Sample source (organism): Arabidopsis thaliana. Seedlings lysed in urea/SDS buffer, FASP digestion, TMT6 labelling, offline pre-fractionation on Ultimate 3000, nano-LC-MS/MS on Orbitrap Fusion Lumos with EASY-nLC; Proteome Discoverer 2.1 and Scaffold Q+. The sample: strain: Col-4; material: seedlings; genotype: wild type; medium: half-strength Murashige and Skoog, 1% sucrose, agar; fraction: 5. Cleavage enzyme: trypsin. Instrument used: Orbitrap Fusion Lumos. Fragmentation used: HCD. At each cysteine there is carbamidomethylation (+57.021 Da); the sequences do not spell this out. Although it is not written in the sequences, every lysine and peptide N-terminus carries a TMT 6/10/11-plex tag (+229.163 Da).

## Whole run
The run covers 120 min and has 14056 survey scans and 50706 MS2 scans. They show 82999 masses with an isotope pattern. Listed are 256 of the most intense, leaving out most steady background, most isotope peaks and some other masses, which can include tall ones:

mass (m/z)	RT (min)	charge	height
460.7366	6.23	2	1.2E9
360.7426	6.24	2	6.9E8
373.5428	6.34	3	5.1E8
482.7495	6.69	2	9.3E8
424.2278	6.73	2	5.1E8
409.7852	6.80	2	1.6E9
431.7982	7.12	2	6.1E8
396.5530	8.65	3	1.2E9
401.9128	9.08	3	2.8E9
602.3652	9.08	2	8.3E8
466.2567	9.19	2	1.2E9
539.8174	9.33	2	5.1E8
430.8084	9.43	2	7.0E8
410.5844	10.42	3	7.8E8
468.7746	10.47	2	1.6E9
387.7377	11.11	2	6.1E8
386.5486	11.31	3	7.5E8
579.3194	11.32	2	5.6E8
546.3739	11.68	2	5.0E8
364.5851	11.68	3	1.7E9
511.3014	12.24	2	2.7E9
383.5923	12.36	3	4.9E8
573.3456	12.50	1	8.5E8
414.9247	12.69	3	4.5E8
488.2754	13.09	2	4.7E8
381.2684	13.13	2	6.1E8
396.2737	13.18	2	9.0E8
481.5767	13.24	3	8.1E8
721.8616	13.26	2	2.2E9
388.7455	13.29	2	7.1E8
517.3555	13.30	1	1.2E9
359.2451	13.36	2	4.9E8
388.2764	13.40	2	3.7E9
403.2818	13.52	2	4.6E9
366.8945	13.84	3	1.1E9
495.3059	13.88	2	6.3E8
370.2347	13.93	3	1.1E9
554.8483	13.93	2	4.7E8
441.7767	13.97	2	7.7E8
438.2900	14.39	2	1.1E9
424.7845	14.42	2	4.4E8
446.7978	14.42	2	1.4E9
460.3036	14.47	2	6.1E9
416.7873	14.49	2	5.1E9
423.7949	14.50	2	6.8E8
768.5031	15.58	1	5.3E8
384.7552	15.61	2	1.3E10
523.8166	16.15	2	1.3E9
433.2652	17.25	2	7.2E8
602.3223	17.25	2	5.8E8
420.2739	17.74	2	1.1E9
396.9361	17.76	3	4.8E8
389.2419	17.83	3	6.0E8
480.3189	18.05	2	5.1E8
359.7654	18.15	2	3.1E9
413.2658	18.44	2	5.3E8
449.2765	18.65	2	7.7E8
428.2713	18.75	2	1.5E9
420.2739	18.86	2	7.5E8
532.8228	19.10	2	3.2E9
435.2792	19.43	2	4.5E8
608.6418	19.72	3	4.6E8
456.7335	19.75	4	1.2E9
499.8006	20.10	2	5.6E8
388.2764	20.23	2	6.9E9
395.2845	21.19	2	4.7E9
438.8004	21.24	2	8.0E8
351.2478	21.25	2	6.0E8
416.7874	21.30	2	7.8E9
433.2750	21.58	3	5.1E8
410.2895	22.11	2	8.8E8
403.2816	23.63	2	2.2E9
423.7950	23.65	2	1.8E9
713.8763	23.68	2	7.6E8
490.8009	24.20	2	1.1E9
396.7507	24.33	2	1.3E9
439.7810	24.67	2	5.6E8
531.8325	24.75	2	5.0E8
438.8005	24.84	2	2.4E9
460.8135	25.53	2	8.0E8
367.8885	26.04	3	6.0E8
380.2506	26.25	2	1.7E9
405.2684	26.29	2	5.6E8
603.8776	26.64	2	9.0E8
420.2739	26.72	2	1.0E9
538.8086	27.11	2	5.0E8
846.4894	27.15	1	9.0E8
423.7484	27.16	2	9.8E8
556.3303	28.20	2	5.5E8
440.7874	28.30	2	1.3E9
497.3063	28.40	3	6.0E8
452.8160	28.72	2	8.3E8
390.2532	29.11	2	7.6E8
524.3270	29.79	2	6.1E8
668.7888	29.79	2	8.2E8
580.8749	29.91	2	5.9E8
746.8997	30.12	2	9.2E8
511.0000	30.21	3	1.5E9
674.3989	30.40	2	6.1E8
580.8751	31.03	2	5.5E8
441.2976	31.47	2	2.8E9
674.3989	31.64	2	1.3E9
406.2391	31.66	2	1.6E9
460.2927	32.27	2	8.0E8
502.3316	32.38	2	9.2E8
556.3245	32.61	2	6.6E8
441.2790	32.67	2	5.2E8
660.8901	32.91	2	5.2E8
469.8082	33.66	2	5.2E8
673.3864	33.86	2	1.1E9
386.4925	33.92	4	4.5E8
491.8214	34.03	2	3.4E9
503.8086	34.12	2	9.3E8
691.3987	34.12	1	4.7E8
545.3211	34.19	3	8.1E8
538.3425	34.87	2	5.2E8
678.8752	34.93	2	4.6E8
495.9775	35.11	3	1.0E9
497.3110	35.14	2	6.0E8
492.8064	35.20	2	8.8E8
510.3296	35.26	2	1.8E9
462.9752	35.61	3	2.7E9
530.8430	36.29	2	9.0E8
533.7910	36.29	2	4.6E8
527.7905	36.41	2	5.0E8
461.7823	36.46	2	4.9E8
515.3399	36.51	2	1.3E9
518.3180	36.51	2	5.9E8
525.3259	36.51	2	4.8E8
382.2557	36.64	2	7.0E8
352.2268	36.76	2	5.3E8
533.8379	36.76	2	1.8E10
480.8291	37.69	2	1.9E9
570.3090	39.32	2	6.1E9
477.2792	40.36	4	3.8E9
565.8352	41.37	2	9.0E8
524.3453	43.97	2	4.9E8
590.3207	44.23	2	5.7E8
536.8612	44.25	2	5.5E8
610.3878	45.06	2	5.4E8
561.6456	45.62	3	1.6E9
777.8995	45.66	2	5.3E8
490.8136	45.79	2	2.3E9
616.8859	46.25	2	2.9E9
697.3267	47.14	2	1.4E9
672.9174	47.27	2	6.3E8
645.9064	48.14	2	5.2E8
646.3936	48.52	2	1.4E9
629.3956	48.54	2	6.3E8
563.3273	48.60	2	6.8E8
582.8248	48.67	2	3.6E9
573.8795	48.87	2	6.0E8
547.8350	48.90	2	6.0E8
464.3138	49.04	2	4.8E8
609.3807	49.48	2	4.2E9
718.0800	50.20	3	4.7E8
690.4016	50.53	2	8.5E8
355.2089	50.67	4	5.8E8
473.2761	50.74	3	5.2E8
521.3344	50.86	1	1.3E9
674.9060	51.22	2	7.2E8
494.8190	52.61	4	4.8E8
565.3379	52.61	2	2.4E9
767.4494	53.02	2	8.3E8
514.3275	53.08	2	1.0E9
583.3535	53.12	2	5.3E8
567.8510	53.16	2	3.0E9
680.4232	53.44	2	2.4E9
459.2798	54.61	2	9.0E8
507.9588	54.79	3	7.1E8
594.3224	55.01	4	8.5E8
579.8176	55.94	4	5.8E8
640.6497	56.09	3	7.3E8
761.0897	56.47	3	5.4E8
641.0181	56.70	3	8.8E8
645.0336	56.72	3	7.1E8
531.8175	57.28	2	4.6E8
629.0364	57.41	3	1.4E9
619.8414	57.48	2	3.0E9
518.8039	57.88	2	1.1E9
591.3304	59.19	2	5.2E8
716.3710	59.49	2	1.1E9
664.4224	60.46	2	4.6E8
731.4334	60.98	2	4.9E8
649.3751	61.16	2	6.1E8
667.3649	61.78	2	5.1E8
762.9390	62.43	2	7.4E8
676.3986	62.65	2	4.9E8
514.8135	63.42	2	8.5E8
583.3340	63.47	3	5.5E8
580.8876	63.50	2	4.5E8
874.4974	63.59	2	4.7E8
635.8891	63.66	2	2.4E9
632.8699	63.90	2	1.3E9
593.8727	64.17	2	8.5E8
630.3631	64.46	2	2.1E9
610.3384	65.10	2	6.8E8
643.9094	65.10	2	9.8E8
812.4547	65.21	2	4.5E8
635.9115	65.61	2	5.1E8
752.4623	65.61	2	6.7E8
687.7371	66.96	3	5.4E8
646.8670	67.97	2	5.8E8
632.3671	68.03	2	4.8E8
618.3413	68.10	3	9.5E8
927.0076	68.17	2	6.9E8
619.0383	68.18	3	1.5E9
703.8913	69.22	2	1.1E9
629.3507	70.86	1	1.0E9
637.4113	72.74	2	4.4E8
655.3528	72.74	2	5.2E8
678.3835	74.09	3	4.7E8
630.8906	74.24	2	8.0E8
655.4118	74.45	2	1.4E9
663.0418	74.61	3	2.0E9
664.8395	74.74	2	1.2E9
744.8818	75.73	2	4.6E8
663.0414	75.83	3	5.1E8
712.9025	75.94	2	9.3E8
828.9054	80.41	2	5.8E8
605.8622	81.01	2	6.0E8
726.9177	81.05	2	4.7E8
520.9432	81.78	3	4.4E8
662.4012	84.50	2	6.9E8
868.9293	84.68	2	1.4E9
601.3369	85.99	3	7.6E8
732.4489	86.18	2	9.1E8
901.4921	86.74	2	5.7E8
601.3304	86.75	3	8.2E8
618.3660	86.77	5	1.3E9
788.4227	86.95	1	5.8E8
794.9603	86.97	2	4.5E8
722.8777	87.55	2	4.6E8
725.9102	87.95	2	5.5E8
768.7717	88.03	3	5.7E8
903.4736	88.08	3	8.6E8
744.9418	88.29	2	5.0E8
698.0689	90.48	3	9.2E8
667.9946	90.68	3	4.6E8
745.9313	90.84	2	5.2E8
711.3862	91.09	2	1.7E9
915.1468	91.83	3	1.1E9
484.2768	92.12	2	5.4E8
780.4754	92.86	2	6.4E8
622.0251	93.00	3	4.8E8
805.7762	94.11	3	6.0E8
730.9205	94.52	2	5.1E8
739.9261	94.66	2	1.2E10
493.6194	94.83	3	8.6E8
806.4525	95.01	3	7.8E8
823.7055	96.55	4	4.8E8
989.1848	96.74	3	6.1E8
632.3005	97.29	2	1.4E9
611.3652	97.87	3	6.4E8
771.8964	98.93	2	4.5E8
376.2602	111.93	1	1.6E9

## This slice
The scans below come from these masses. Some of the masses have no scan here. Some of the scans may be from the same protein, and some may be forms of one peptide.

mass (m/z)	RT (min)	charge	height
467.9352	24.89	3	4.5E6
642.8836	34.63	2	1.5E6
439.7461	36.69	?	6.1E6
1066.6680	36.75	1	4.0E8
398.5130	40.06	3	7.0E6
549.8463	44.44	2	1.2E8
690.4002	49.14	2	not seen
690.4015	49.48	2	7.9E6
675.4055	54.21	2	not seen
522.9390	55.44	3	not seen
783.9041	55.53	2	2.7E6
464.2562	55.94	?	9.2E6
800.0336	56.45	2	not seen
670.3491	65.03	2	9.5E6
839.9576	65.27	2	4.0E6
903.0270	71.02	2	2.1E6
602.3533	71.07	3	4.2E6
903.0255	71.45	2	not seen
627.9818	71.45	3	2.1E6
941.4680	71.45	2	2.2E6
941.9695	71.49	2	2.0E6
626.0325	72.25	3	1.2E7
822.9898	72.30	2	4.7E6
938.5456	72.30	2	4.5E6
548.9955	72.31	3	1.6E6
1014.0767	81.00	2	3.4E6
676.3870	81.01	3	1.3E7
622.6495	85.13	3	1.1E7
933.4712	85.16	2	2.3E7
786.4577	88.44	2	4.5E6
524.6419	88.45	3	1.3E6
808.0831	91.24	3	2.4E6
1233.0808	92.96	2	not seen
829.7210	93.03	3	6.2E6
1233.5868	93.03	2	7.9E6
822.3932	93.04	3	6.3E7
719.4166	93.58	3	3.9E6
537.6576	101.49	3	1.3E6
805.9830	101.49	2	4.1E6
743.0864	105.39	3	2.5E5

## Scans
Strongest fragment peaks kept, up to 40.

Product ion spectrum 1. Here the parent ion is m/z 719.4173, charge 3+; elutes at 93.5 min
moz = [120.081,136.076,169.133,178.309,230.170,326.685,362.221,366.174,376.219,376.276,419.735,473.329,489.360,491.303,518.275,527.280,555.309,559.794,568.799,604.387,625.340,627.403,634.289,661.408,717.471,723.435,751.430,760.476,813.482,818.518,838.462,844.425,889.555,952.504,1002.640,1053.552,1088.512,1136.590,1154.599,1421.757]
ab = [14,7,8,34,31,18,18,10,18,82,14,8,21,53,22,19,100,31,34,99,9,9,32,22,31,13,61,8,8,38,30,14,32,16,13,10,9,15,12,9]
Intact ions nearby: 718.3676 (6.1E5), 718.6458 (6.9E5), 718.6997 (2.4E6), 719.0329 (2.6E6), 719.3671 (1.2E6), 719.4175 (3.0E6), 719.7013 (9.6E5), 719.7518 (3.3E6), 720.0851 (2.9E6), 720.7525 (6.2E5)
Interpreted peaks:
376.276	y1
491.303	y2
604.387	y3
717.471	y4
818.518	y5
889.555	y6
1002.640	y7
555.309	b4
751.430	b6
838.462	b7
952.504	b8
1053.552	b9
1154.599	b10
1136.590	b10-H2O
1421.757	b13-H2O
723.435	a6
230.170	cleaved tag
First choice: GGPNPVSNTTLATILDK
Probability correct: 0.99
Source protein: Probable transcriptional regulatory protein At2g25830 (At2g25830, O82314)

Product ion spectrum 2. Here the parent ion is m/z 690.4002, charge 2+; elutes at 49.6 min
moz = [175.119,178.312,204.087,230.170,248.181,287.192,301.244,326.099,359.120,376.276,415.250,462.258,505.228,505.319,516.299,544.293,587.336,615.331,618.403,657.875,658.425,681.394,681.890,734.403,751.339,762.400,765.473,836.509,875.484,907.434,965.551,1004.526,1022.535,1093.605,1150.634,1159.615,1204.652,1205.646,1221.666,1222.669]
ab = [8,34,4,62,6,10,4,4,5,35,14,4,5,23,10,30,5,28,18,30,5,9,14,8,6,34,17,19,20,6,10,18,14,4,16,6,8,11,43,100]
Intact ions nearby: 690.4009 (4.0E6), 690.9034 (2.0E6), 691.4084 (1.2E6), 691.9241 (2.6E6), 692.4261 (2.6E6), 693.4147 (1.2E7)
Interpreted peaks:
376.276	y1
505.319	y2
618.403	y3
765.473	y4
836.509	y5
965.551	y6
1093.605	y7
287.192	b1
415.250	b2
544.293	b3
615.331	b4
762.400	b5
875.484	b6
1004.526	b7
516.299	a3
587.336	a4
734.403	a5
681.394	prec-H2O++
681.890	prec-NH3++
230.170	cleaved tag
First choice: GQEAFIEK
Probability correct: 0.99
Source protein: Probable transcriptional regulatory protein At2g25830 (At2g25830, O82314)

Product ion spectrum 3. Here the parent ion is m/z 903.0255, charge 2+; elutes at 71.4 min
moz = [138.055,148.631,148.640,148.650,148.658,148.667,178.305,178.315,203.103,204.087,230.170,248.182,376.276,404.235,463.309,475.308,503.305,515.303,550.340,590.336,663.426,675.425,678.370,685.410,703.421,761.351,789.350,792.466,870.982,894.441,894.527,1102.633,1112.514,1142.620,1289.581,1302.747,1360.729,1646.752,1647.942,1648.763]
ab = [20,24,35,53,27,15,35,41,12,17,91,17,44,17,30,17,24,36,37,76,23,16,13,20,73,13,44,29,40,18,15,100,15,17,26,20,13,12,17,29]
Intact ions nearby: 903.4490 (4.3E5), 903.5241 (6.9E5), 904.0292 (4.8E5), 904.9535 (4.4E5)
Interpreted peaks:
376.276	y1
463.309	y2
550.340	y3
663.426	y4
792.466	y5
1102.633	y8
1302.747	y10
404.235	b2
503.305	b3
590.336	b4
703.421	b5
1142.620	b9
685.410	b5-H2O
475.308	a3
675.425	a5
230.170	cleaved tag
First choice: SSVSLPNVEISSK
Probability correct: 0.99
Source protein: Serine hydroxymethyltransferase 3, chloroplastic (SHM3, Q94JQ3)

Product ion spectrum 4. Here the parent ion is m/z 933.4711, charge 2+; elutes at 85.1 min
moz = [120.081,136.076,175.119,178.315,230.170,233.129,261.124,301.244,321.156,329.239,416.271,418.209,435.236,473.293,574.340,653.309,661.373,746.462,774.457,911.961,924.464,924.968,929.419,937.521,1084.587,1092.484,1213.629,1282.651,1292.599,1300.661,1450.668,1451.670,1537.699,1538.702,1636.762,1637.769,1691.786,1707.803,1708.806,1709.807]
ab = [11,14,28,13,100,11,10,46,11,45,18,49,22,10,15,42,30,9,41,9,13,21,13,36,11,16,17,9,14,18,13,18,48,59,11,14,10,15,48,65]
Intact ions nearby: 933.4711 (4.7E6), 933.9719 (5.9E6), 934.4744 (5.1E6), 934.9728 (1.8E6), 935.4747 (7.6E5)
Interpreted peaks:
175.119	y1
435.236	y3
653.309	y5
929.419	y7
1092.484	y8
1292.599	y10
1450.668	y12
1537.699	y13
329.239	b1
416.271	b2
473.293	b3
574.340	b4
661.373	b5
774.457	b6
937.521	b7
1084.587	b8
1213.629	b9
1300.661	b10
321.156	y2-NH3
418.209	y3-NH3
1282.651	b10-H2O
301.244	a1
746.462	a6
924.464	prec-H2O++
233.129	int. PY-CO
261.124	int. PY
120.081	imm(F)
136.076	imm(Y)
230.170	cleaved tag
924.968	prec-H2O++ isotope
1451.670	y12 isotope
1538.702	y13 isotope
First choice: VSGTSIYFESMPYR
Probability correct: 0.99
Source protein: Serine hydroxymethyltransferase 3, chloroplastic (SHM3, Q94JQ3)

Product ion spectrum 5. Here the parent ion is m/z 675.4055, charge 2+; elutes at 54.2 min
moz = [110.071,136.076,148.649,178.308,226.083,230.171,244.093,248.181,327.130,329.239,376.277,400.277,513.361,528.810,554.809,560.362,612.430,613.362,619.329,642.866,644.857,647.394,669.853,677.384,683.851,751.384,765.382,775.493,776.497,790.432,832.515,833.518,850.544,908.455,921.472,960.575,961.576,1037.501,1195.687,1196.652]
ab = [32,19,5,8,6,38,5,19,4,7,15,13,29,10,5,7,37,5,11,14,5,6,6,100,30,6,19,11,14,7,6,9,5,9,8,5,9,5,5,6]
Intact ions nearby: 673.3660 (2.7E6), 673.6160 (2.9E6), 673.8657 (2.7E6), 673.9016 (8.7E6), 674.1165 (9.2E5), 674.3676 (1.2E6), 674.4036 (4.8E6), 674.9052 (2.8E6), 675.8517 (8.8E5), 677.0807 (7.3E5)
Interpreted peaks: no assignments
First choice: unknown

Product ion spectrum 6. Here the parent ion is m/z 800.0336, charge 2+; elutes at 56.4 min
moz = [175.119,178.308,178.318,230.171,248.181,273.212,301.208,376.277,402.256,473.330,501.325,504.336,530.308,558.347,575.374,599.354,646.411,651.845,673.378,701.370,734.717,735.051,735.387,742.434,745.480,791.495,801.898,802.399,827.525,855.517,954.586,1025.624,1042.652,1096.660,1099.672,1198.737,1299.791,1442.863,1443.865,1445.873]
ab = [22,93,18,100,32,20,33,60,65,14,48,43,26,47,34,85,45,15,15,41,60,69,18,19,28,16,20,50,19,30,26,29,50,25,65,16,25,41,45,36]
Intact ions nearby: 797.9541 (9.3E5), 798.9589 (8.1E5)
Interpreted peaks: no assignments
First choice: none found

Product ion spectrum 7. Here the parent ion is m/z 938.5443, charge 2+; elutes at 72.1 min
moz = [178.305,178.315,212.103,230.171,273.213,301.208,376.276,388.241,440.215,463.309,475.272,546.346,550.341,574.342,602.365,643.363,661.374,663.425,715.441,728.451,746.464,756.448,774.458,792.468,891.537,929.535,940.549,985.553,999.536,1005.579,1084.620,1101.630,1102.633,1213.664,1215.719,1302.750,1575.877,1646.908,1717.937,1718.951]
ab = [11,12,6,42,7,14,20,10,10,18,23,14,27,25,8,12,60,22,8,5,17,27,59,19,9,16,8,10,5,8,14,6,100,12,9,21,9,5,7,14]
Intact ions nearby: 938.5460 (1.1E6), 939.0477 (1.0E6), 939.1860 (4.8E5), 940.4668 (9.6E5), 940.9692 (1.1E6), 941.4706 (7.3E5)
Compared with scan 3, the neutral mass is about 71.04 Da heavier. The peaks in common include that scan's y1, y2, y3, y4, y5, y8 and y10. Shifted by that mass: that scan's b2 to 475.272 (b3 here), b3 to 574.342 (b4 here), b4 to 661.374 (b5 here), b5 to 774.458 (b6 here), b9 to 1213.664 (b10 here).
Interpreted peaks:
376.276	y1
463.309	y2
550.341	y3
663.425	y4
792.468	y5
891.537	y6
1005.579	y7
1102.633	y8
1215.719	y9
1302.750	y10
1575.877	y13
301.208	b1
388.241	b2
475.272	b3
574.342	b4
661.374	b5
774.458	b6
985.553	b8
1084.620	b9
1213.664	b10
643.363	b5-H2O
756.448	b6-H2O
273.213	a1
546.346	a4
746.464	a6
929.535	prec-H2O++
212.103	int. PN
440.215	int. PNVE
230.171	cleaved tag
First choice: ASSVSLPNVEISSK
Probability correct: 0.99
Source protein: Serine hydroxymethyltransferase 3, chloroplastic (SHM3, Q94JQ3)

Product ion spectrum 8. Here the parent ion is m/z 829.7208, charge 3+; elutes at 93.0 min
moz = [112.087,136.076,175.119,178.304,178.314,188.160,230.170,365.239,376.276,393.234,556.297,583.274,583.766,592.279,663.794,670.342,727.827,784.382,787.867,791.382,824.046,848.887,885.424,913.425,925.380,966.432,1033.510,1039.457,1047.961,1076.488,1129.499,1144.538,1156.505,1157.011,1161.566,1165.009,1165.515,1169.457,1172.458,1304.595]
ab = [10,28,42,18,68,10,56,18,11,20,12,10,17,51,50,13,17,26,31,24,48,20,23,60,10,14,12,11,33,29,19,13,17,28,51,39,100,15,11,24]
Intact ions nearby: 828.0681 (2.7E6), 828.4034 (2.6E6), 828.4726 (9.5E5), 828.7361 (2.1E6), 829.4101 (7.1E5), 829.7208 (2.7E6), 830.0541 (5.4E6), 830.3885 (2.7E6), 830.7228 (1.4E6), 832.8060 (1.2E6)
Interpreted peaks:
175.119	y1
791.382	y6
1033.510	y8
1161.566	y9
787.867	y12++
966.432	y16++
1047.961	y17++
393.234	b1
556.297	b2
670.342	b4
784.382	b5
913.425	b6
1076.488	b7
1144.538	y9-NH3
1039.457	y17-NH3++
365.239	a1
824.046	prec-NH3+++
112.087	imm(R-NH3)
136.076	imm(Y)
230.170	cleaved tag
First choice: YYGGNEYIDQLETLCQNR with a sodium ion in place of a proton (+21.982 Da); the site is not settled
Probability correct: 0.90
Source protein: Serine hydroxymethyltransferase 3, chloroplastic (SHM3, Q94JQ3)

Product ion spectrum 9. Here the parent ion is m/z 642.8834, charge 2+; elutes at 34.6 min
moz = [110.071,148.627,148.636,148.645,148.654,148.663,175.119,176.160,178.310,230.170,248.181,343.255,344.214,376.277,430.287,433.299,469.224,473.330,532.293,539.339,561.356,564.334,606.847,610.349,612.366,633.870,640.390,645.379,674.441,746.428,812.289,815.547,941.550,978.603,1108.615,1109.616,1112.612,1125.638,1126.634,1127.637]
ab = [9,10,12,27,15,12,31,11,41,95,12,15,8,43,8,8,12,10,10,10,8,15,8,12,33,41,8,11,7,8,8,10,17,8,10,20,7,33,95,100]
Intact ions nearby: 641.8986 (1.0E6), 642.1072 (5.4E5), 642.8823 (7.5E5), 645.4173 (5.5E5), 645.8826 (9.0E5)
Interpreted peaks:
376.277	y1
539.339	y2
640.390	y3
941.550	y6
344.214	b1
532.293	b3
645.379	b4
746.428	b5
230.170	cleaved tag
First choice: NTSITYK
Probability correct: 0.95
Source protein: Putative elongation factor TypA-like SVR3, chloroplastic (SVR3, F4K410)

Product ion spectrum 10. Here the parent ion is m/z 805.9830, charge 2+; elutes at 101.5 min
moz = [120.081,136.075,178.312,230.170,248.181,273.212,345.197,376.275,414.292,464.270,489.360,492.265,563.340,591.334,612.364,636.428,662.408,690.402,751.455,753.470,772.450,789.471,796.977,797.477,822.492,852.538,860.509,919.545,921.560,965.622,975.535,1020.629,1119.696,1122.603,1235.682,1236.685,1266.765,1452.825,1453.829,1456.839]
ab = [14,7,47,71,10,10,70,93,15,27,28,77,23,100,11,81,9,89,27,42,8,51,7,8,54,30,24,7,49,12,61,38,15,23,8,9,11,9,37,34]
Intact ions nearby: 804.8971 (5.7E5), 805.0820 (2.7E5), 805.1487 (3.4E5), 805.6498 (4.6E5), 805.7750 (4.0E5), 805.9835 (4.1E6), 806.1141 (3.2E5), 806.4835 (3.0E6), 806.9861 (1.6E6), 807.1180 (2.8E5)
Interpreted peaks:
376.275	y1
489.360	y2
636.428	y3
751.455	y4
822.492	y5
921.560	y6
1020.629	y7
1119.696	y8
1266.765	y9
345.197	b1
492.265	b2
591.334	b3
690.402	b4
789.471	b5
860.509	b6
975.535	b7
1122.603	b8
1235.682	b9
464.270	a2
563.340	a3
662.408	a4
796.977	prec-H2O++
120.081	imm(F)
230.170	cleaved tag
797.477	prec-H2O++ isotope
1236.685	b9 isotope
First choice: DFVVVADFIK
Probability correct: 0.99
Source protein: Serine hydroxymethyltransferase 3, chloroplastic (SHM3, Q94JQ3)

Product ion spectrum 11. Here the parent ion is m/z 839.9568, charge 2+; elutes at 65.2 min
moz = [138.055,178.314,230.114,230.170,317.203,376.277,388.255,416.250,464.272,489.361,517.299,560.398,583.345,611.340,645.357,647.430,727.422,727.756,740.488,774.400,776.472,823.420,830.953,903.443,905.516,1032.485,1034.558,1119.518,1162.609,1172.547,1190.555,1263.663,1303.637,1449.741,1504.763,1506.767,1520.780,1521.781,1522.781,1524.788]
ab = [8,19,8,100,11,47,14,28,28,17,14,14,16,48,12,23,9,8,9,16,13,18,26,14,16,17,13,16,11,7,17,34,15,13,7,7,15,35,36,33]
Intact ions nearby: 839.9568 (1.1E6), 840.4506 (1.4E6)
Interpreted peaks:
376.277	y1
489.361	y2
560.398	y3
647.430	y4
776.472	y5
905.516	y6
1034.558	y7
1162.609	y8
1263.663	y9
416.250	b1
517.299	b2
645.357	b3
774.400	b4
903.443	b5
1032.485	b6
1119.518	b7
1190.555	b8
1303.637	b9
1172.547	b8-H2O
388.255	a1
830.953	prec-H2O++
230.114	int. TQ
230.170	cleaved tag
First choice: WTQEEESALK
Probability correct: 0.99
Source protein: Telomere repeat-binding factor 1 (TRB1, Q8VWK4)

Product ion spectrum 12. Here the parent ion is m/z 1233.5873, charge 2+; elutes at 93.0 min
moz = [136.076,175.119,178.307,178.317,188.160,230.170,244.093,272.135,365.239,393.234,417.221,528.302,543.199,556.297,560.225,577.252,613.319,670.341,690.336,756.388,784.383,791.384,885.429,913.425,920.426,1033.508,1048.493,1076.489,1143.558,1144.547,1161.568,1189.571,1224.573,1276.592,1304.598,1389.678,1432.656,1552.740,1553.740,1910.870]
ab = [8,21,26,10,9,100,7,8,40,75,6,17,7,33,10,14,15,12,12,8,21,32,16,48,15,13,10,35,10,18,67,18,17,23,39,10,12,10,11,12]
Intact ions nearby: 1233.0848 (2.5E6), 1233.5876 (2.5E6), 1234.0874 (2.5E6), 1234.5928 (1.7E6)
Interpreted peaks:
175.119	y1
417.221	y3
577.252	y4
690.336	y5
791.384	y6
920.426	y7
1033.508	y8
1161.568	y9
1276.592	y10
1389.678	y11
1552.740	y12
393.234	b1
556.297	b2
613.319	b3
670.341	b4
784.383	b5
913.425	b6
1076.489	b7
1189.571	b8
1304.598	b9
1432.656	b10
272.135	y2-NH3
560.225	y4-NH3
1143.558	y9-H2O
1144.547	y9-NH3
365.239	a1
528.302	a2
756.388	a5
885.429	a6
1048.493	a7
1224.573	prec-NH3++
244.093	int. NE
136.076	imm(Y)
230.170	cleaved tag
1553.740	y12 isotope
First choice: YYGGNEYIDQLETLCQNR selected as M+1
Probability correct: 0.99
Source protein: Serine hydroxymethyltransferase 3, chloroplastic (SHM3, Q94JQ3)

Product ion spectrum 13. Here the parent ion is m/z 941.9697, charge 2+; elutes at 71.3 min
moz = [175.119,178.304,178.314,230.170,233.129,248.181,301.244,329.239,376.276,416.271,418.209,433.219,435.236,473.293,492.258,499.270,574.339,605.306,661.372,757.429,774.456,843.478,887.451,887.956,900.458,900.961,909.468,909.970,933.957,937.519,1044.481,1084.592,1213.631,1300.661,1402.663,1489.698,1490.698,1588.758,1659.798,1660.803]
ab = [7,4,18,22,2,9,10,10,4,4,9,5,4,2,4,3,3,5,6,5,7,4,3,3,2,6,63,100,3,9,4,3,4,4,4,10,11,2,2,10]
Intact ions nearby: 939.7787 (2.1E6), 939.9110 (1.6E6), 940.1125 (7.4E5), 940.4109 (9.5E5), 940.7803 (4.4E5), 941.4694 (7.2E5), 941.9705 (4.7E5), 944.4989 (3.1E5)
Interpreted peaks:
175.119	y1
435.236	y3
329.239	b1
416.271	b2
473.293	b3
574.339	b4
661.372	b5
774.456	b6
937.519	b7
1084.592	b8
1213.631	b9
1300.661	b10
418.209	y3-NH3
605.306	y5-CH4SO
1044.481	y8-CH4SO
1402.663	y12-CH4SO
1489.698	y13-CH4SO
301.244	a1
909.468	prec-CH4SO++
230.170	cleaved tag
909.970	prec-CH4SO++ isotope
1490.698	y13-CH4SO isotope
First choice: VSGTSIYFESM(ox)PYR selected as M+1
Probability correct: 0.99
Source protein: Serine hydroxymethyltransferase 3, chloroplastic (SHM3, Q94JQ3)

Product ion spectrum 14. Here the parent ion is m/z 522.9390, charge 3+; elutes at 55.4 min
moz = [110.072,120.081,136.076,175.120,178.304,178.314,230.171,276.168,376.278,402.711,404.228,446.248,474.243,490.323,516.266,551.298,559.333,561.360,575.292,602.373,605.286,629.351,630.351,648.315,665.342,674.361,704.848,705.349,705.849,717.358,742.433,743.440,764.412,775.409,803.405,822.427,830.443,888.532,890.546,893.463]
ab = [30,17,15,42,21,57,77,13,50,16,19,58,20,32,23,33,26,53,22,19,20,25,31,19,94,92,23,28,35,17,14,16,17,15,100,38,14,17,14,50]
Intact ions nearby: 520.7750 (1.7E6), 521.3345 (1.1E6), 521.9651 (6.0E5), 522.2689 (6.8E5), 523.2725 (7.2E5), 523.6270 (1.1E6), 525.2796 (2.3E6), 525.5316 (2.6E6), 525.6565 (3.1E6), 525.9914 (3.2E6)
Interpreted peaks:
175.120	y1
276.168	y2
404.228	y3
551.298	y4
665.342	y5
764.412	y6
893.463	y7
446.248	b2
559.333	b3
674.361	b4
803.405	b5
648.315	y5-NH3
775.409	a5
120.081	imm(F)
230.171	cleaved tag
First choice: TDIDEVNFQTR
Probability correct: 0.99
Source protein: Telomere repeat-binding factor 1 (TRB1, Q8VWK4)

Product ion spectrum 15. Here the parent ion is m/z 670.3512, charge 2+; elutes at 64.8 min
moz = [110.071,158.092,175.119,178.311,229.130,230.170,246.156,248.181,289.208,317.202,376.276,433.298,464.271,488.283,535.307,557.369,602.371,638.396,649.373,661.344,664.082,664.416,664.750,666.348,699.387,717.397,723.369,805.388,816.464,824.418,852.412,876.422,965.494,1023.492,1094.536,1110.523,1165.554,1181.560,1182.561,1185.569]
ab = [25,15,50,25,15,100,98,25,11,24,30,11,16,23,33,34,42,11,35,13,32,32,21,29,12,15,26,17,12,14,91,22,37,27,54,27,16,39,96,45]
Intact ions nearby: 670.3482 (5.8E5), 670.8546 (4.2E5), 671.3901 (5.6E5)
Interpreted peaks:
175.119	y1
246.156	y2
488.283	y4
805.388	y7
876.422	y8
1023.492	y9
317.202	b1
464.271	b2
535.307	b3
666.348	b4
723.369	b5
852.412	b6
965.494	b7
1094.536	b8
158.092	y1-NH3
229.130	y2-NH3
289.208	a1
824.418	a6
661.344	prec-H2O++
230.170	cleaved tag
First choice: SFAMGELEAR
Probability correct: 0.99
Source protein: ATP-dependent Clp protease ATP-binding subunit CLPT2, chloroplastic (CLPT2, Q8GW78)

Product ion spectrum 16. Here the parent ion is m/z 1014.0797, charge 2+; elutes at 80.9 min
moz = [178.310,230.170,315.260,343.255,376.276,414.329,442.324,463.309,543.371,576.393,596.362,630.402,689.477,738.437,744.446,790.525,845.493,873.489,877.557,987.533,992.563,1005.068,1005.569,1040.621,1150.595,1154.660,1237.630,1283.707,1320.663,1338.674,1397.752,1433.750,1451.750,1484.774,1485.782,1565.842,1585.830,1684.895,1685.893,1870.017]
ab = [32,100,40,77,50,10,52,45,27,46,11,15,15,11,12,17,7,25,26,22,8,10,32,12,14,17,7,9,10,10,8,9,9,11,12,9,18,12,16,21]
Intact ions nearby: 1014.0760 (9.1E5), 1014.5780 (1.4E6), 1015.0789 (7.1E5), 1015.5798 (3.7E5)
Interpreted peaks:
376.276	y1
463.309	y2
576.393	y3
689.477	y4
790.525	y5
877.557	y6
1040.621	y7
1154.660	y8
1283.707	y9
1397.752	y10
1484.774	y11
1585.830	y12
1684.895	y13
343.255	b1
442.324	b2
543.371	b3
630.402	b4
744.446	b5
873.489	b6
987.533	b7
1150.595	b8
1237.630	b9
1338.674	b10
1451.750	b11
1320.663	b10-H2O
1433.750	b11-H2O
315.260	a1
414.329	a2
845.493	a6
1005.068	prec-H2O++
1005.569	prec-NH3++
230.170	cleaved tag
1485.782	y11 isotope
1685.893	y13 isotope
First choice: IVTSNENYSTILSK
Probability correct: 0.99
Source protein: Probable transcriptional regulatory protein At2g25830 (At2g25830, O82314)

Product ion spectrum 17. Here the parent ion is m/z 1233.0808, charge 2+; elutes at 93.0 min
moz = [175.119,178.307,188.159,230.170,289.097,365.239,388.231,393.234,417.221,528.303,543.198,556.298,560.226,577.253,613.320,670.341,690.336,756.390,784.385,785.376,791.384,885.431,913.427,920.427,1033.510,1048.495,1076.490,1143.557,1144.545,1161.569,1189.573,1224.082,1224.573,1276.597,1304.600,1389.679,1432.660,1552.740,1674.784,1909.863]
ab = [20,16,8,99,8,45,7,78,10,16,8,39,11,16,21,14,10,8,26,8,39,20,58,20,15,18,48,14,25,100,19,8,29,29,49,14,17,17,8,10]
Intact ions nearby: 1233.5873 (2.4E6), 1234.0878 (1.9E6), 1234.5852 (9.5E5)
Relative to scan 8, the neutral mass is about 21.99 Da lighter. Shared peaks include that scan's b4, b5, b6, b7, y1, y6, y8 and y9.
Interpreted peaks:
175.119	y1
417.221	y3
577.253	y4
690.336	y5
791.384	y6
920.427	y7
1033.510	y8
1161.569	y9
1276.597	y10
1389.679	y11
1552.740	y12
1909.863	y16
393.234	b1
556.298	b2
613.320	b3
670.341	b4
784.385	b5
913.427	b6
1076.490	b7
1189.573	b8
1304.600	b9
1432.660	b10
1674.784	b12
560.226	y4-NH3
1143.557	y9-H2O
1144.545	y9-NH3
365.239	a1
528.303	a2
756.390	a5
885.431	a6
1048.495	a7
1224.082	prec-H2O++
1224.573	prec-NH3++
289.097	int. CQ
230.170	cleaved tag
First choice: YYGGNEYIDQLETLCQNR
Probability correct: 0.99
Source protein: Serine hydroxymethyltransferase 3, chloroplastic (SHM3, Q94JQ3)

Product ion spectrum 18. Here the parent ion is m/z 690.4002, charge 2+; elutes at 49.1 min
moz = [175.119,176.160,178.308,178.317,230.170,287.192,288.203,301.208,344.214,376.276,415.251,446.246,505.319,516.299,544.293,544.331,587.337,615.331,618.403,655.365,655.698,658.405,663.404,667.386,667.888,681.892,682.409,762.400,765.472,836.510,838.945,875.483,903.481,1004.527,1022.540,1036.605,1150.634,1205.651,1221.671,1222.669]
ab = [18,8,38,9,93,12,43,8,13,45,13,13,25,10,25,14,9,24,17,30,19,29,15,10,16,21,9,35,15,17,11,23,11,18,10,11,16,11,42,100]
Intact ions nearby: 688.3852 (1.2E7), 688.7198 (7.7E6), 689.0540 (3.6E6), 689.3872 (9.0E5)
Same precursor as scan 2. Recurring here: scan 2's b5, b6, b7, y1, y2, y3, y4 and y5.
Interpreted peaks:
376.276	y1
505.319	y2
618.403	y3
765.472	y4
836.510	y5
287.192	b1
415.251	b2
544.293	b3
615.331	b4
762.400	b5
875.483	b6
1004.527	b7
516.299	a3
587.337	a4
681.892	prec-NH3++
230.170	cleaved tag
First choice: GQEAFIEK
Probability correct: 0.99
Source protein: Probable transcriptional regulatory protein At2g25830 (At2g25830, O82314)

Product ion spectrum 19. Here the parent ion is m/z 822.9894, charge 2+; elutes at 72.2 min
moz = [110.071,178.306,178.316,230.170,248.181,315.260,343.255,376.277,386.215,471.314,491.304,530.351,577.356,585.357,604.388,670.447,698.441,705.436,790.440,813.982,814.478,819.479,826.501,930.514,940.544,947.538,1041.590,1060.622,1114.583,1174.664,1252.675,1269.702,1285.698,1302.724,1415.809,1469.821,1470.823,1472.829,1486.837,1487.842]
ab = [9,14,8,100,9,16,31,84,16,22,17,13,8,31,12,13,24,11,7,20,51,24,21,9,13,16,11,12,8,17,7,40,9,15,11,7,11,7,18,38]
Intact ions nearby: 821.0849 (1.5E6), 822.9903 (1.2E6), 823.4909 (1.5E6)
Interpreted peaks:
376.277	y1
491.304	y2
604.388	y3
705.436	y4
819.479	y5
947.538	y6
1060.622	y7
1174.664	y8
1302.724	y9
343.255	b1
471.314	b2
585.357	b3
698.441	b4
826.501	b5
940.544	b6
1041.590	b7
1269.702	b9
930.514	y6-NH3
1285.698	y9-NH3
1252.675	b9-NH3
315.260	a1
670.447	a4
813.982	prec-H2O++
814.478	prec-NH3++
230.170	cleaved tag
First choice: LQNLQNTLDK
Probability correct: 0.99
Source protein: GATA zinc finger protein (At3g52610, A0A5S9XKC1)

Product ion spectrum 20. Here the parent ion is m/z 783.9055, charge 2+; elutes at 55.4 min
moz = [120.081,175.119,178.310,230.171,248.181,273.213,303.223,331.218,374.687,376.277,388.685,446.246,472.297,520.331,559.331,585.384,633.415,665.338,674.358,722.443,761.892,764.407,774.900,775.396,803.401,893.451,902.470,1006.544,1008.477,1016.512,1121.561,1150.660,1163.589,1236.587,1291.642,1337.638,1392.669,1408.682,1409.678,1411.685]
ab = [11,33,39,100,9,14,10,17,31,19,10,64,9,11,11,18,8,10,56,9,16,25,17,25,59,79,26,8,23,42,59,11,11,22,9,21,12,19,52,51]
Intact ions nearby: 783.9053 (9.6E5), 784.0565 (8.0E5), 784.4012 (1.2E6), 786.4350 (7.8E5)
Same neutral mass as scan 14, in a different charge state and at about the same time. Recurring here: that scan's b2, b3, b4, b5, y1, y5, y6 and y7.
Interpreted peaks:
175.119	y1
665.338	y5
764.407	y6
893.451	y7
1008.477	y8
1121.561	y9
1236.587	y10
331.218	b1
446.246	b2
559.331	b3
674.358	b4
803.401	b5
902.470	b6
1016.512	b7
1163.589	b8
1291.642	b9
303.223	a1
774.900	prec-H2O++
775.396	prec-NH3++
120.081	imm(F)
230.171	cleaved tag
First choice: TDIDEVNFQTR
Probability correct: 0.99
Source protein: Telomere repeat-binding factor 1 (TRB1, Q8VWK4)

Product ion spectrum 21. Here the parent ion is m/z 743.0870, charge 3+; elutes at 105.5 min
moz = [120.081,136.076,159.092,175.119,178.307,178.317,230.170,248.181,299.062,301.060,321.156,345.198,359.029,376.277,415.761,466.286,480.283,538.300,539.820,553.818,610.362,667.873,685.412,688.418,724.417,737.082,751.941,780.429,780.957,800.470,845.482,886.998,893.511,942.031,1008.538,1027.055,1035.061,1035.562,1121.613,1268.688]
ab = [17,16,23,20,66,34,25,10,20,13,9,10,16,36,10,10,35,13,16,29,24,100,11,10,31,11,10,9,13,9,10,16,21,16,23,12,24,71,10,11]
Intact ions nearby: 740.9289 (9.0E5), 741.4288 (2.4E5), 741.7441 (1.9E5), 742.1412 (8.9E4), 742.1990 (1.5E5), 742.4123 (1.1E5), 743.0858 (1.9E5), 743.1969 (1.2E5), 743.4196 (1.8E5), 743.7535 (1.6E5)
Interpreted peaks:
175.119	y1
538.300	y4
780.429	y6
893.511	y7
1008.538	y8
1121.613	y9
1268.688	y10
942.031	y13++
345.198	b1
415.761	b3++
480.283	b4++
553.818	b5++
610.362	b6++
667.873	b7++
724.417	b8++
780.957	b9++
845.482	b10++
321.156	y2-NH3
886.998	b11-H2O++
737.082	prec-H2O+++
120.081	imm(F)
136.076	imm(Y)
230.170	cleaved tag
First choice: DKQEFIDIIETVYR
Probability correct: 0.99
Source protein: Thioredoxin-like protein YLS8 (YLS8, Q9FE62)

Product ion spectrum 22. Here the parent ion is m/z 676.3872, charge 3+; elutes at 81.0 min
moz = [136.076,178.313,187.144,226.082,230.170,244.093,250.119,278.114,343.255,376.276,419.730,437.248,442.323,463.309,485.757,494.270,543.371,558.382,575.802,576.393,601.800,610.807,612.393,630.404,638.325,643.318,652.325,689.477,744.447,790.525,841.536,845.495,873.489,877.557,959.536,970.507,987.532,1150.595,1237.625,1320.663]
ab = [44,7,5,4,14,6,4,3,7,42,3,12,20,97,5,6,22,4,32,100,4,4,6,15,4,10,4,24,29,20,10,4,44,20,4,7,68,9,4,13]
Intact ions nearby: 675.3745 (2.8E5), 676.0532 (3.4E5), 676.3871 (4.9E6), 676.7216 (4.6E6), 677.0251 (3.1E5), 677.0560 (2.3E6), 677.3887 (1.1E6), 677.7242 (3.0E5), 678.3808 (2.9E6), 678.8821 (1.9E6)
Same neutral mass as scan 16, at another charge and at about the same time. The peaks in common include scan 16's b8, b9, y1, y2, y3, y4, y5 and y6.
Interpreted peaks:
376.276	y1
463.309	y2
576.393	y3
689.477	y4
790.525	y5
877.557	y6
343.255	b1
442.323	b2
543.371	b3
630.404	b4
744.447	b5
873.489	b6
987.532	b7
1150.595	b8
1237.625	b9
558.382	y3-H2O
612.393	b4-H2O
970.507	b7-NH3
1320.663	b10-H2O
845.495	a6
959.536	a7
226.082	int. NE-H2O
244.093	int. NE
250.119	int. NY-CO
278.114	int. NY
136.076	imm(Y)
230.170	cleaved tag
First choice: IVTSNENYSTILSK
Probability correct: 0.99
Source protein: Probable transcriptional regulatory protein At2g25830 (At2g25830, O82314)

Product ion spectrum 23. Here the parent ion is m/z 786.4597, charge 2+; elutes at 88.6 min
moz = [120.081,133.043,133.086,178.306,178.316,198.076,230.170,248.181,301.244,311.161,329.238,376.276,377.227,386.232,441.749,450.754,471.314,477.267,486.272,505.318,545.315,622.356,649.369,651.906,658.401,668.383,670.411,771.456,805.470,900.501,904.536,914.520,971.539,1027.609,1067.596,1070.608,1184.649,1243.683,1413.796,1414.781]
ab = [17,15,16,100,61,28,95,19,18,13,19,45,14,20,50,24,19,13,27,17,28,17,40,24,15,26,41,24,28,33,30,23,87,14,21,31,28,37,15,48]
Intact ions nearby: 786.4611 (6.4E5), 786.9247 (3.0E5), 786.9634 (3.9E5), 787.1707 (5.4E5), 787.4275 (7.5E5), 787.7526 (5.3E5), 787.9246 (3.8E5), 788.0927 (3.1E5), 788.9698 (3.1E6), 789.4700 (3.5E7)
Interpreted peaks:
376.276	y1
505.318	y2
668.383	y3
914.520	y5
1027.609	y6
1243.683	y8
329.238	b1
545.315	b3
658.401	b4
805.470	b5
904.536	b6
1067.596	b7
301.244	a1
120.081	imm(F)
230.170	cleaved tag
First choice: VSELFVYEK
Probability correct: 0.99
Source protein: Putative elongation factor TypA-like SVR3, chloroplastic (SVR3, F4K410)

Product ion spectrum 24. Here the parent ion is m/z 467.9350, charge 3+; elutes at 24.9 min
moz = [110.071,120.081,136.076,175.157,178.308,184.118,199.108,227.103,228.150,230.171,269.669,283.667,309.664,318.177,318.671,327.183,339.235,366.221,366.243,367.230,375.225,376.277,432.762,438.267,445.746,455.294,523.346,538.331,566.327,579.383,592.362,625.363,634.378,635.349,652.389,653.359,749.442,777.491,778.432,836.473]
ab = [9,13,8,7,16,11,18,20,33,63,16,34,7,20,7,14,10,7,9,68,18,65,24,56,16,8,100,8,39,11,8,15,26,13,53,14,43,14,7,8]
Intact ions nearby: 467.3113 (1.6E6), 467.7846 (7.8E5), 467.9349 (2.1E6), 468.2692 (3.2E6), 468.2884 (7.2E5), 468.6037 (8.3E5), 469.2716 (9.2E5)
Interpreted peaks:
376.277	y1
523.346	y2
652.389	y3
749.442	y4
375.225	y4++
836.473	y5
367.230	b1
184.118	b1++
438.267	b2
566.327	b3
283.667	b3++
653.359	b4
327.183	b4++
634.378	y3-H2O
366.221	y4-H2O++
635.349	b4-H2O
318.177	b4-H2O++
318.671	b4-NH3++
339.235	a1
538.331	a3
625.363	a4
199.108	int. PE-CO
227.103	int. PE
110.071	imm(H)
120.081	imm(F)
230.171	cleaved tag
First choice: HAQSPEFK
Probability correct: 0.99
Source protein: Serine hydroxymethyltransferase 3, chloroplastic (SHM3, Q94JQ3)

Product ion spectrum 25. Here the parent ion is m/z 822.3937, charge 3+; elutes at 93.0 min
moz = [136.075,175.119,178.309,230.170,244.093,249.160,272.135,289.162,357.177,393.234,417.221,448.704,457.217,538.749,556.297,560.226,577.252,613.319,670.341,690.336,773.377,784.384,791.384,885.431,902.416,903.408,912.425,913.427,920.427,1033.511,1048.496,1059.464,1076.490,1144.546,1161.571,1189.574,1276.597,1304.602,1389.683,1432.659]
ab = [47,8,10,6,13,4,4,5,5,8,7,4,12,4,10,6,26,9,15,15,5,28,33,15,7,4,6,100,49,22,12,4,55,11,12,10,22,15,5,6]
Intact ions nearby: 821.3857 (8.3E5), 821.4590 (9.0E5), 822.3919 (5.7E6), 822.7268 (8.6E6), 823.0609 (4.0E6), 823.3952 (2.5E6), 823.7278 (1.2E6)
The same neutral mass as scan 17, in a different charge state and at about the same time. Shared peaks include scan 17's y4, y5, y6, y7, y8, y9, y10 and y11.
Interpreted peaks:
175.119	y1
289.162	y2
417.221	y3
577.252	y4
690.336	y5
791.384	y6
920.427	y7
1033.511	y8
1161.571	y9
1276.597	y10
1389.683	y11
393.234	b1
556.297	b2
613.319	b3
670.341	b4
784.384	b5
913.427	b6
1076.490	b7
1189.574	b8
1304.602	b9
1432.659	b10
272.135	y2-NH3
560.226	y4-NH3
773.377	y6-H2O
902.416	y7-H2O
903.408	y7-NH3
1144.546	y9-NH3
1059.464	b7-NH3
885.431	a6
1048.496	a7
244.093	int. NE
357.177	int. IDQ
136.075	imm(Y)
230.170	cleaved tag
First choice: YYGGNEYIDQLETLCQNR
Probability correct: 0.99
Source protein: Serine hydroxymethyltransferase 3, chloroplastic (SHM3, Q94JQ3)

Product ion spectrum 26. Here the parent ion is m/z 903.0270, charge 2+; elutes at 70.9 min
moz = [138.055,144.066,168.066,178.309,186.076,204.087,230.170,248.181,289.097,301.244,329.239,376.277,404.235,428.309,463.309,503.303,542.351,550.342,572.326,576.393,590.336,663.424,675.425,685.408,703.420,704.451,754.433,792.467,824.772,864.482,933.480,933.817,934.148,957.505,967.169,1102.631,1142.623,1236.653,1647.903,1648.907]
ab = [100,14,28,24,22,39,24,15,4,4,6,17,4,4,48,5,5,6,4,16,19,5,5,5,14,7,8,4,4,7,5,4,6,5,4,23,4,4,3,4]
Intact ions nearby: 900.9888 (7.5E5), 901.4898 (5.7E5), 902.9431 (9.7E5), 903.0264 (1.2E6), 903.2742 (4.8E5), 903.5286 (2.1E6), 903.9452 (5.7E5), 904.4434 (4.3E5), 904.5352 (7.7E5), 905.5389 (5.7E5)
The same precursor as scan 3. The peaks in common include that scan's b5, b9, y1, y2, y3, y4, y5 and y8.
Interpreted peaks:
376.277	y1
463.309	y2
550.342	y3
663.424	y4
792.467	y5
1102.631	y8
404.235	b2
503.303	b3
590.336	b4
703.420	b5
1142.623	b9
572.326	b4-H2O
685.408	b5-H2O
675.425	a5
230.170	cleaved tag
First choice: SSVSLPNVEISSK
Probability correct: 0.99
Source protein: Serine hydroxymethyltransferase 3, chloroplastic (SHM3, Q94JQ3)

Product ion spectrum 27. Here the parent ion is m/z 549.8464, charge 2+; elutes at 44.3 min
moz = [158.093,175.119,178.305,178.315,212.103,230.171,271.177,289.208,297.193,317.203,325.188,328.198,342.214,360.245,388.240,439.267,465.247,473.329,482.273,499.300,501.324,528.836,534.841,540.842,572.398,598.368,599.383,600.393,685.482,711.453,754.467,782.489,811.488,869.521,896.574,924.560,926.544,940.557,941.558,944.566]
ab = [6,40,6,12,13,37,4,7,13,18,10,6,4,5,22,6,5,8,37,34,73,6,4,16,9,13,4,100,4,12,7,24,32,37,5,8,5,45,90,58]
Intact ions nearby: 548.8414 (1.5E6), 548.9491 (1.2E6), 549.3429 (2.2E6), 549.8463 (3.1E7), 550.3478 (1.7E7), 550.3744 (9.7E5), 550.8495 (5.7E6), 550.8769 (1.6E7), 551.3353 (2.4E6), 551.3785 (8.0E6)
Interpreted peaks:
175.119	y1
499.300	y5
598.368	y6
711.453	y7
782.489	y8
317.203	b1
388.240	b2
501.324	b3
600.393	b4
754.467	b6
811.488	b7
158.093	y1-NH3
271.177	y2-NH3
328.198	y3-NH3
482.273	y5-NH3
289.208	a1
360.245	a2
473.329	a3
572.398	a4
540.842	prec-H2O++
212.103	int. PGG
325.188	int. PGGI
230.171	cleaved tag
First choice: SALVPGGIR
Probability correct: 0.99
Source protein: Serine hydroxymethyltransferase 3, chloroplastic (SHM3, Q94JQ3)

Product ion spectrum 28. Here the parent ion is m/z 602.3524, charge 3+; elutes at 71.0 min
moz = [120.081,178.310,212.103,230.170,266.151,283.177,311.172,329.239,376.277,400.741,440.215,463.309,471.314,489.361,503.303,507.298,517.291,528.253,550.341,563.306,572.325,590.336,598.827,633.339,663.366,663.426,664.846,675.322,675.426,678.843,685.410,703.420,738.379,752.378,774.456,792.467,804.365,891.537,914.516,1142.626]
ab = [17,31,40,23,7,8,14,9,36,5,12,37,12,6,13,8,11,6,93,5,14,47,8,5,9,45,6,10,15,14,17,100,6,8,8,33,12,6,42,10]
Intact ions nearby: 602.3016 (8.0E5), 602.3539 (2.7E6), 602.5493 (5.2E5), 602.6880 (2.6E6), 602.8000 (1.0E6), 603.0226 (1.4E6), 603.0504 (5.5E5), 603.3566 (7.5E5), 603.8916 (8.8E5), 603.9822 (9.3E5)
The same neutral mass as scan 3, at another charge and at about the same time. Shared peaks include that scan's b4, b5, b9, y1, y2, y3, y4 and y5.
Interpreted peaks:
376.277	y1
463.309	y2
550.341	y3
663.426	y4
792.467	y5
891.537	y6
503.303	b3
590.336	b4
703.420	b5
914.516	b7
1142.626	b9
774.456	y5-H2O
572.325	b4-H2O
685.410	b5-H2O
675.426	a5
212.103	int. PN
311.172	int. PNV
440.215	int. PNVE
230.170	cleaved tag
First choice: SSVSLPNVEISSK
Probability correct: 0.99
Source protein: Serine hydroxymethyltransferase 3, chloroplastic (SHM3, Q94JQ3)

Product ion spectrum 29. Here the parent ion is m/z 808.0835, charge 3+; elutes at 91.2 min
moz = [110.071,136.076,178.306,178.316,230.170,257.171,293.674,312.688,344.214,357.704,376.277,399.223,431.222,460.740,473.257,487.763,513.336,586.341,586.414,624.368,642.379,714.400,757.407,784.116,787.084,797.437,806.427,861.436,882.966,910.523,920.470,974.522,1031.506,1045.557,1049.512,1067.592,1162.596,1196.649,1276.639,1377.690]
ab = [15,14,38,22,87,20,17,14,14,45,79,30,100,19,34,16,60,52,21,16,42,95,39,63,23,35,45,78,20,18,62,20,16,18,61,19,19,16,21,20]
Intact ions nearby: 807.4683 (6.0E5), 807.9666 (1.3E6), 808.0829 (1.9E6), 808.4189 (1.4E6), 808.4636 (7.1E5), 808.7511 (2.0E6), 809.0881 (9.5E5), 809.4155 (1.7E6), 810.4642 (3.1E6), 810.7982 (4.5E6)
Interpreted peaks:
376.277	y1
513.336	y2
257.171	y2++
642.379	y3
757.407	y4
920.470	y5
460.740	y5++
1049.512	y6
1162.596	y7
1276.639	y8
1377.690	y9
473.257	b3
586.341	b4
714.400	b5
861.436	b6
974.522	b7
1045.557	b8
624.368	y3-H2O
312.688	y3-H2O++
1031.506	y6-H2O
797.437	b6-CH4SO
910.523	b7-CH4SO
1196.649	b10-CH4SO
110.071	imm(H)
136.076	imm(Y)
230.170	cleaved tag
First choice: DGALQM(ox)LATNIEYDEHK
Probability correct: 0.99
Source protein: Putative elongation factor TypA-like SVR3, chloroplastic (SVR3, F4K410)

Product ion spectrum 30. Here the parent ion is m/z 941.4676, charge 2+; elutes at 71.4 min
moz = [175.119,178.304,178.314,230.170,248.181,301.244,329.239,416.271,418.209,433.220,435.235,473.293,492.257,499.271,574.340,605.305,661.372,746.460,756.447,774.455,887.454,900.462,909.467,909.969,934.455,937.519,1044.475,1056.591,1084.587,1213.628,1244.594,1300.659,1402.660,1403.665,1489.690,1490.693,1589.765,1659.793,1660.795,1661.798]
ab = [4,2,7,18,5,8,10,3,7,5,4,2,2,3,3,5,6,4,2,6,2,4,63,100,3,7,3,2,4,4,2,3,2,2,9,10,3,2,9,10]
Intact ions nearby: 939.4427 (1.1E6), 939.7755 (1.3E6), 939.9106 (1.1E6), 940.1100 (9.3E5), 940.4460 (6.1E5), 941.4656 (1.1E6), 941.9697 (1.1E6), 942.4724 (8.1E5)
Compared with scan 4, this peptide measures about 15.99 Da heavier. The peaks in common include that scan's b5, b6, b7, b8, b9, b10, y1 and y3.
Interpreted peaks:
175.119	y1
435.235	y3
329.239	b1
416.271	b2
473.293	b3
574.340	b4
661.372	b5
774.455	b6
937.519	b7
1084.587	b8
1213.628	b9
1300.659	b10
418.209	y3-NH3
605.305	y5-CH4SO
1044.475	y8-CH4SO
1244.594	y10-CH4SO
1402.660	y12-CH4SO
1489.690	y13-CH4SO
756.447	b6-H2O
301.244	a1
746.460	a6
1056.591	a8
909.467	prec-CH4SO++
230.170	cleaved tag
909.969	prec-CH4SO++ isotope
1403.665	y12-CH4SO isotope
1490.693	y13-CH4SO isotope
First choice: VSGTSIYFESM(ox)PYR
Probability correct: 0.99
Source protein: Serine hydroxymethyltransferase 3, chloroplastic (SHM3, Q94JQ3)

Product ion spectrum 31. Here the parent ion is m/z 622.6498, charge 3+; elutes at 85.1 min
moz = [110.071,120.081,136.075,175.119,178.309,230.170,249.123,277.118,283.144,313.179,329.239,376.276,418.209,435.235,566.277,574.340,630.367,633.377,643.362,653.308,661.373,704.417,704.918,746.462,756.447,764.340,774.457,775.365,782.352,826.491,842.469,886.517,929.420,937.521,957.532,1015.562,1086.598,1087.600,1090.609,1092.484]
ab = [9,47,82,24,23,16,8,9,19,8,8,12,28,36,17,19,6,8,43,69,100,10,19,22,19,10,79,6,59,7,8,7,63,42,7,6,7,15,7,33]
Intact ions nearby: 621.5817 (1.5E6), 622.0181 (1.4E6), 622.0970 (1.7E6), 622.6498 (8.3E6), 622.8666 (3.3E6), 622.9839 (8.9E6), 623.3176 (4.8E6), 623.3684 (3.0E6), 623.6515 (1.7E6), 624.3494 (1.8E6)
The same neutral mass as scan 4, at another charge and at about the same time. Recurring here: scan 4's b5, b6, b7, y1, y3, y5, y7 and y8.
Interpreted peaks:
175.119	y1
435.235	y3
566.277	y4
653.308	y5
782.352	y6
929.420	y7
1092.484	y8
329.239	b1
574.340	b4
661.373	b5
774.457	b6
937.521	b7
418.209	y3-NH3
764.340	y6-H2O
643.362	b5-H2O
756.447	b6-H2O
633.377	a5
746.462	a6
249.123	int. FE-CO
277.118	int. FE
120.081	imm(F)
136.075	imm(Y)
230.170	cleaved tag
First choice: VSGTSIYFESMPYR
Probability correct: 0.99
Source protein: Serine hydroxymethyltransferase 3, chloroplastic (SHM3, Q94JQ3)

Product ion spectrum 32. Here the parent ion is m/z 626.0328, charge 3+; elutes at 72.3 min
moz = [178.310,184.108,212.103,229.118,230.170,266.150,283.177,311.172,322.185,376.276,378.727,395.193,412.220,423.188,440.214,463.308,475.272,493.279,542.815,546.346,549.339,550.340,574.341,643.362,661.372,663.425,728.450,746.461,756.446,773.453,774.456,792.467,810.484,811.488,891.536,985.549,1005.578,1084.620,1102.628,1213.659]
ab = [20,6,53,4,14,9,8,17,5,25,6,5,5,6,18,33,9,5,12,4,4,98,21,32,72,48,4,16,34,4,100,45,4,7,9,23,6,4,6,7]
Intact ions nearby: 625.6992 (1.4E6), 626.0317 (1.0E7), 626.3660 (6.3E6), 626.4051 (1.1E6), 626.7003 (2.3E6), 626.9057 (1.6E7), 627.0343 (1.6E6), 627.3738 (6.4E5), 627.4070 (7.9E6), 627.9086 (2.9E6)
Same neutral mass as scan 7, in a different charge state and at about the same time. The peaks in common include that scan's y1, y2, y3, y4, y5, y6, y7 and y8.
Interpreted peaks:
376.276	y1
463.308	y2
550.340	y3
663.425	y4
792.467	y5
891.536	y6
1005.578	y7
1102.628	y8
475.272	b3
574.341	b4
661.372	b5
774.456	b6
985.549	b8
1084.620	b9
1213.659	b10
542.815	y8-H2O++
643.362	b5-H2O
756.446	b6-H2O
546.346	a4
746.461	a6
184.108	int. PN-CO
212.103	int. PN
229.118	int. VE
311.172	int. PNV
412.220	int. SLPN
440.214	int. PNVE
230.170	cleaved tag
First choice: ASSVSLPNVEISSK
Probability correct: 0.99
Source protein: Serine hydroxymethyltransferase 3, chloroplastic (SHM3, Q94JQ3)

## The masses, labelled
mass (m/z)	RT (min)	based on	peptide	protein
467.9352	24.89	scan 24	HAQSPEFK	SHM3
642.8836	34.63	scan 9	NTSITYK	SVR3
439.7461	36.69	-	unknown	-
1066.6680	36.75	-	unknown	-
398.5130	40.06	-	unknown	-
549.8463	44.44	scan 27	SALVPGGIR	SHM3
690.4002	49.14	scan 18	GQEAFIEK	At2g25830
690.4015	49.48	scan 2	GQEAFIEK	At2g25830
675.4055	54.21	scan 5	unknown	-
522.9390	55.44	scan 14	TDIDEVNFQTR	TRB1
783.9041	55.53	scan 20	TDIDEVNFQTR	TRB1
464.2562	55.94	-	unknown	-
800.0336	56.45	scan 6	unknown	-
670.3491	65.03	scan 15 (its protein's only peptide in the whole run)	SFAMGELEAR	CLPT2 (rests on one peptide)
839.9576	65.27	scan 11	WTQEEESALK	TRB1
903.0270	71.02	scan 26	SSVSLPNVEISSK	SHM3
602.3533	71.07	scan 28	SSVSLPNVEISSK	SHM3
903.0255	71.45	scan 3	SSVSLPNVEISSK	SHM3
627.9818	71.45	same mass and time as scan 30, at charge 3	VSGTSIYFESM(ox)PYR	SHM3
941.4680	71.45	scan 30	VSGTSIYFESM(ox)PYR	SHM3
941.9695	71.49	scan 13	VSGTSIYFESM(ox)PYR selected as M+1	SHM3
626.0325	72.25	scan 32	ASSVSLPNVEISSK	SHM3
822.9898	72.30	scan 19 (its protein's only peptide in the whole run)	LQNLQNTLDK	GATA zinc finger protein (A0A5S9XKC1) (rests on one peptide)
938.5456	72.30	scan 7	ASSVSLPNVEISSK	SHM3
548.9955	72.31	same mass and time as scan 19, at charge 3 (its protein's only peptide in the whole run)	LQNLQNTLDK	GATA zinc finger protein (A0A5S9XKC1) (rests on one peptide)
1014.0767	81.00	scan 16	IVTSNENYSTILSK	At2g25830
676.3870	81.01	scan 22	IVTSNENYSTILSK	At2g25830
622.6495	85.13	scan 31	VSGTSIYFESMPYR	SHM3
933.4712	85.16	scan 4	VSGTSIYFESMPYR	SHM3
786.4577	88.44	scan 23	VSELFVYEK	SVR3
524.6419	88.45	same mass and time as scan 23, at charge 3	VSELFVYEK	SVR3
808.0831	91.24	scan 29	DGALQM(ox)LATNIEYDEHK	SVR3
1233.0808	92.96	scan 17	YYGGNEYIDQLETLCQNR	SHM3
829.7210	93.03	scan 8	YYGGNEYIDQLETLCQNR, carrying a sodium ion in place of a proton (+21.982 Da) at an undetermined site	SHM3
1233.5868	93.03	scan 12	YYGGNEYIDQLETLCQNR selected as M+1	SHM3
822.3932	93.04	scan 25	YYGGNEYIDQLETLCQNR	SHM3
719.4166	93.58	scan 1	GGPNPVSNTTLATILDK	At2g25830
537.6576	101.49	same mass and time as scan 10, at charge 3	DFVVVADFIK	SHM3
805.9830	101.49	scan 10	DFVVVADFIK	SHM3
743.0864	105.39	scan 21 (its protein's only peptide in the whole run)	DKQEFIDIIETVYR	YLS8 (rests on one peptide)

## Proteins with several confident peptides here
- Scans 1, 2, 16, 18 and 22: 3 peptides of Probable transcriptional regulatory protein At2g25830 (At2g25830, O82314). These scans cover residues 120-136, 158-165 and 265-278 of its 331 residues.
- Scans 3, 4, 7, 8, 10, 12, 13, 17, 24, 25, 26, 27, 28, 30, 31 and 32: 7 peptides of Serine hydroxymethyltransferase 3, chloroplastic (SHM3, Q94JQ3). These scans cover residues 61-74, 139-156, 217-230, 366-373, 442-450 and 465-474 of its 529 residues.
- Scans 9, 23 and 29: 3 peptides of Putative elongation factor TypA-like SVR3, chloroplastic (SVR3, F4K410). These scans cover residues 137-143, 279-295 and 328-336 of its 675 residues.
- Scans 11, 14 and 20: 2 peptides of Telomere repeat-binding factor 1 (TRB1, Q8VWK4). These scans cover residues 8-17 and 214-224 of its 300 residues.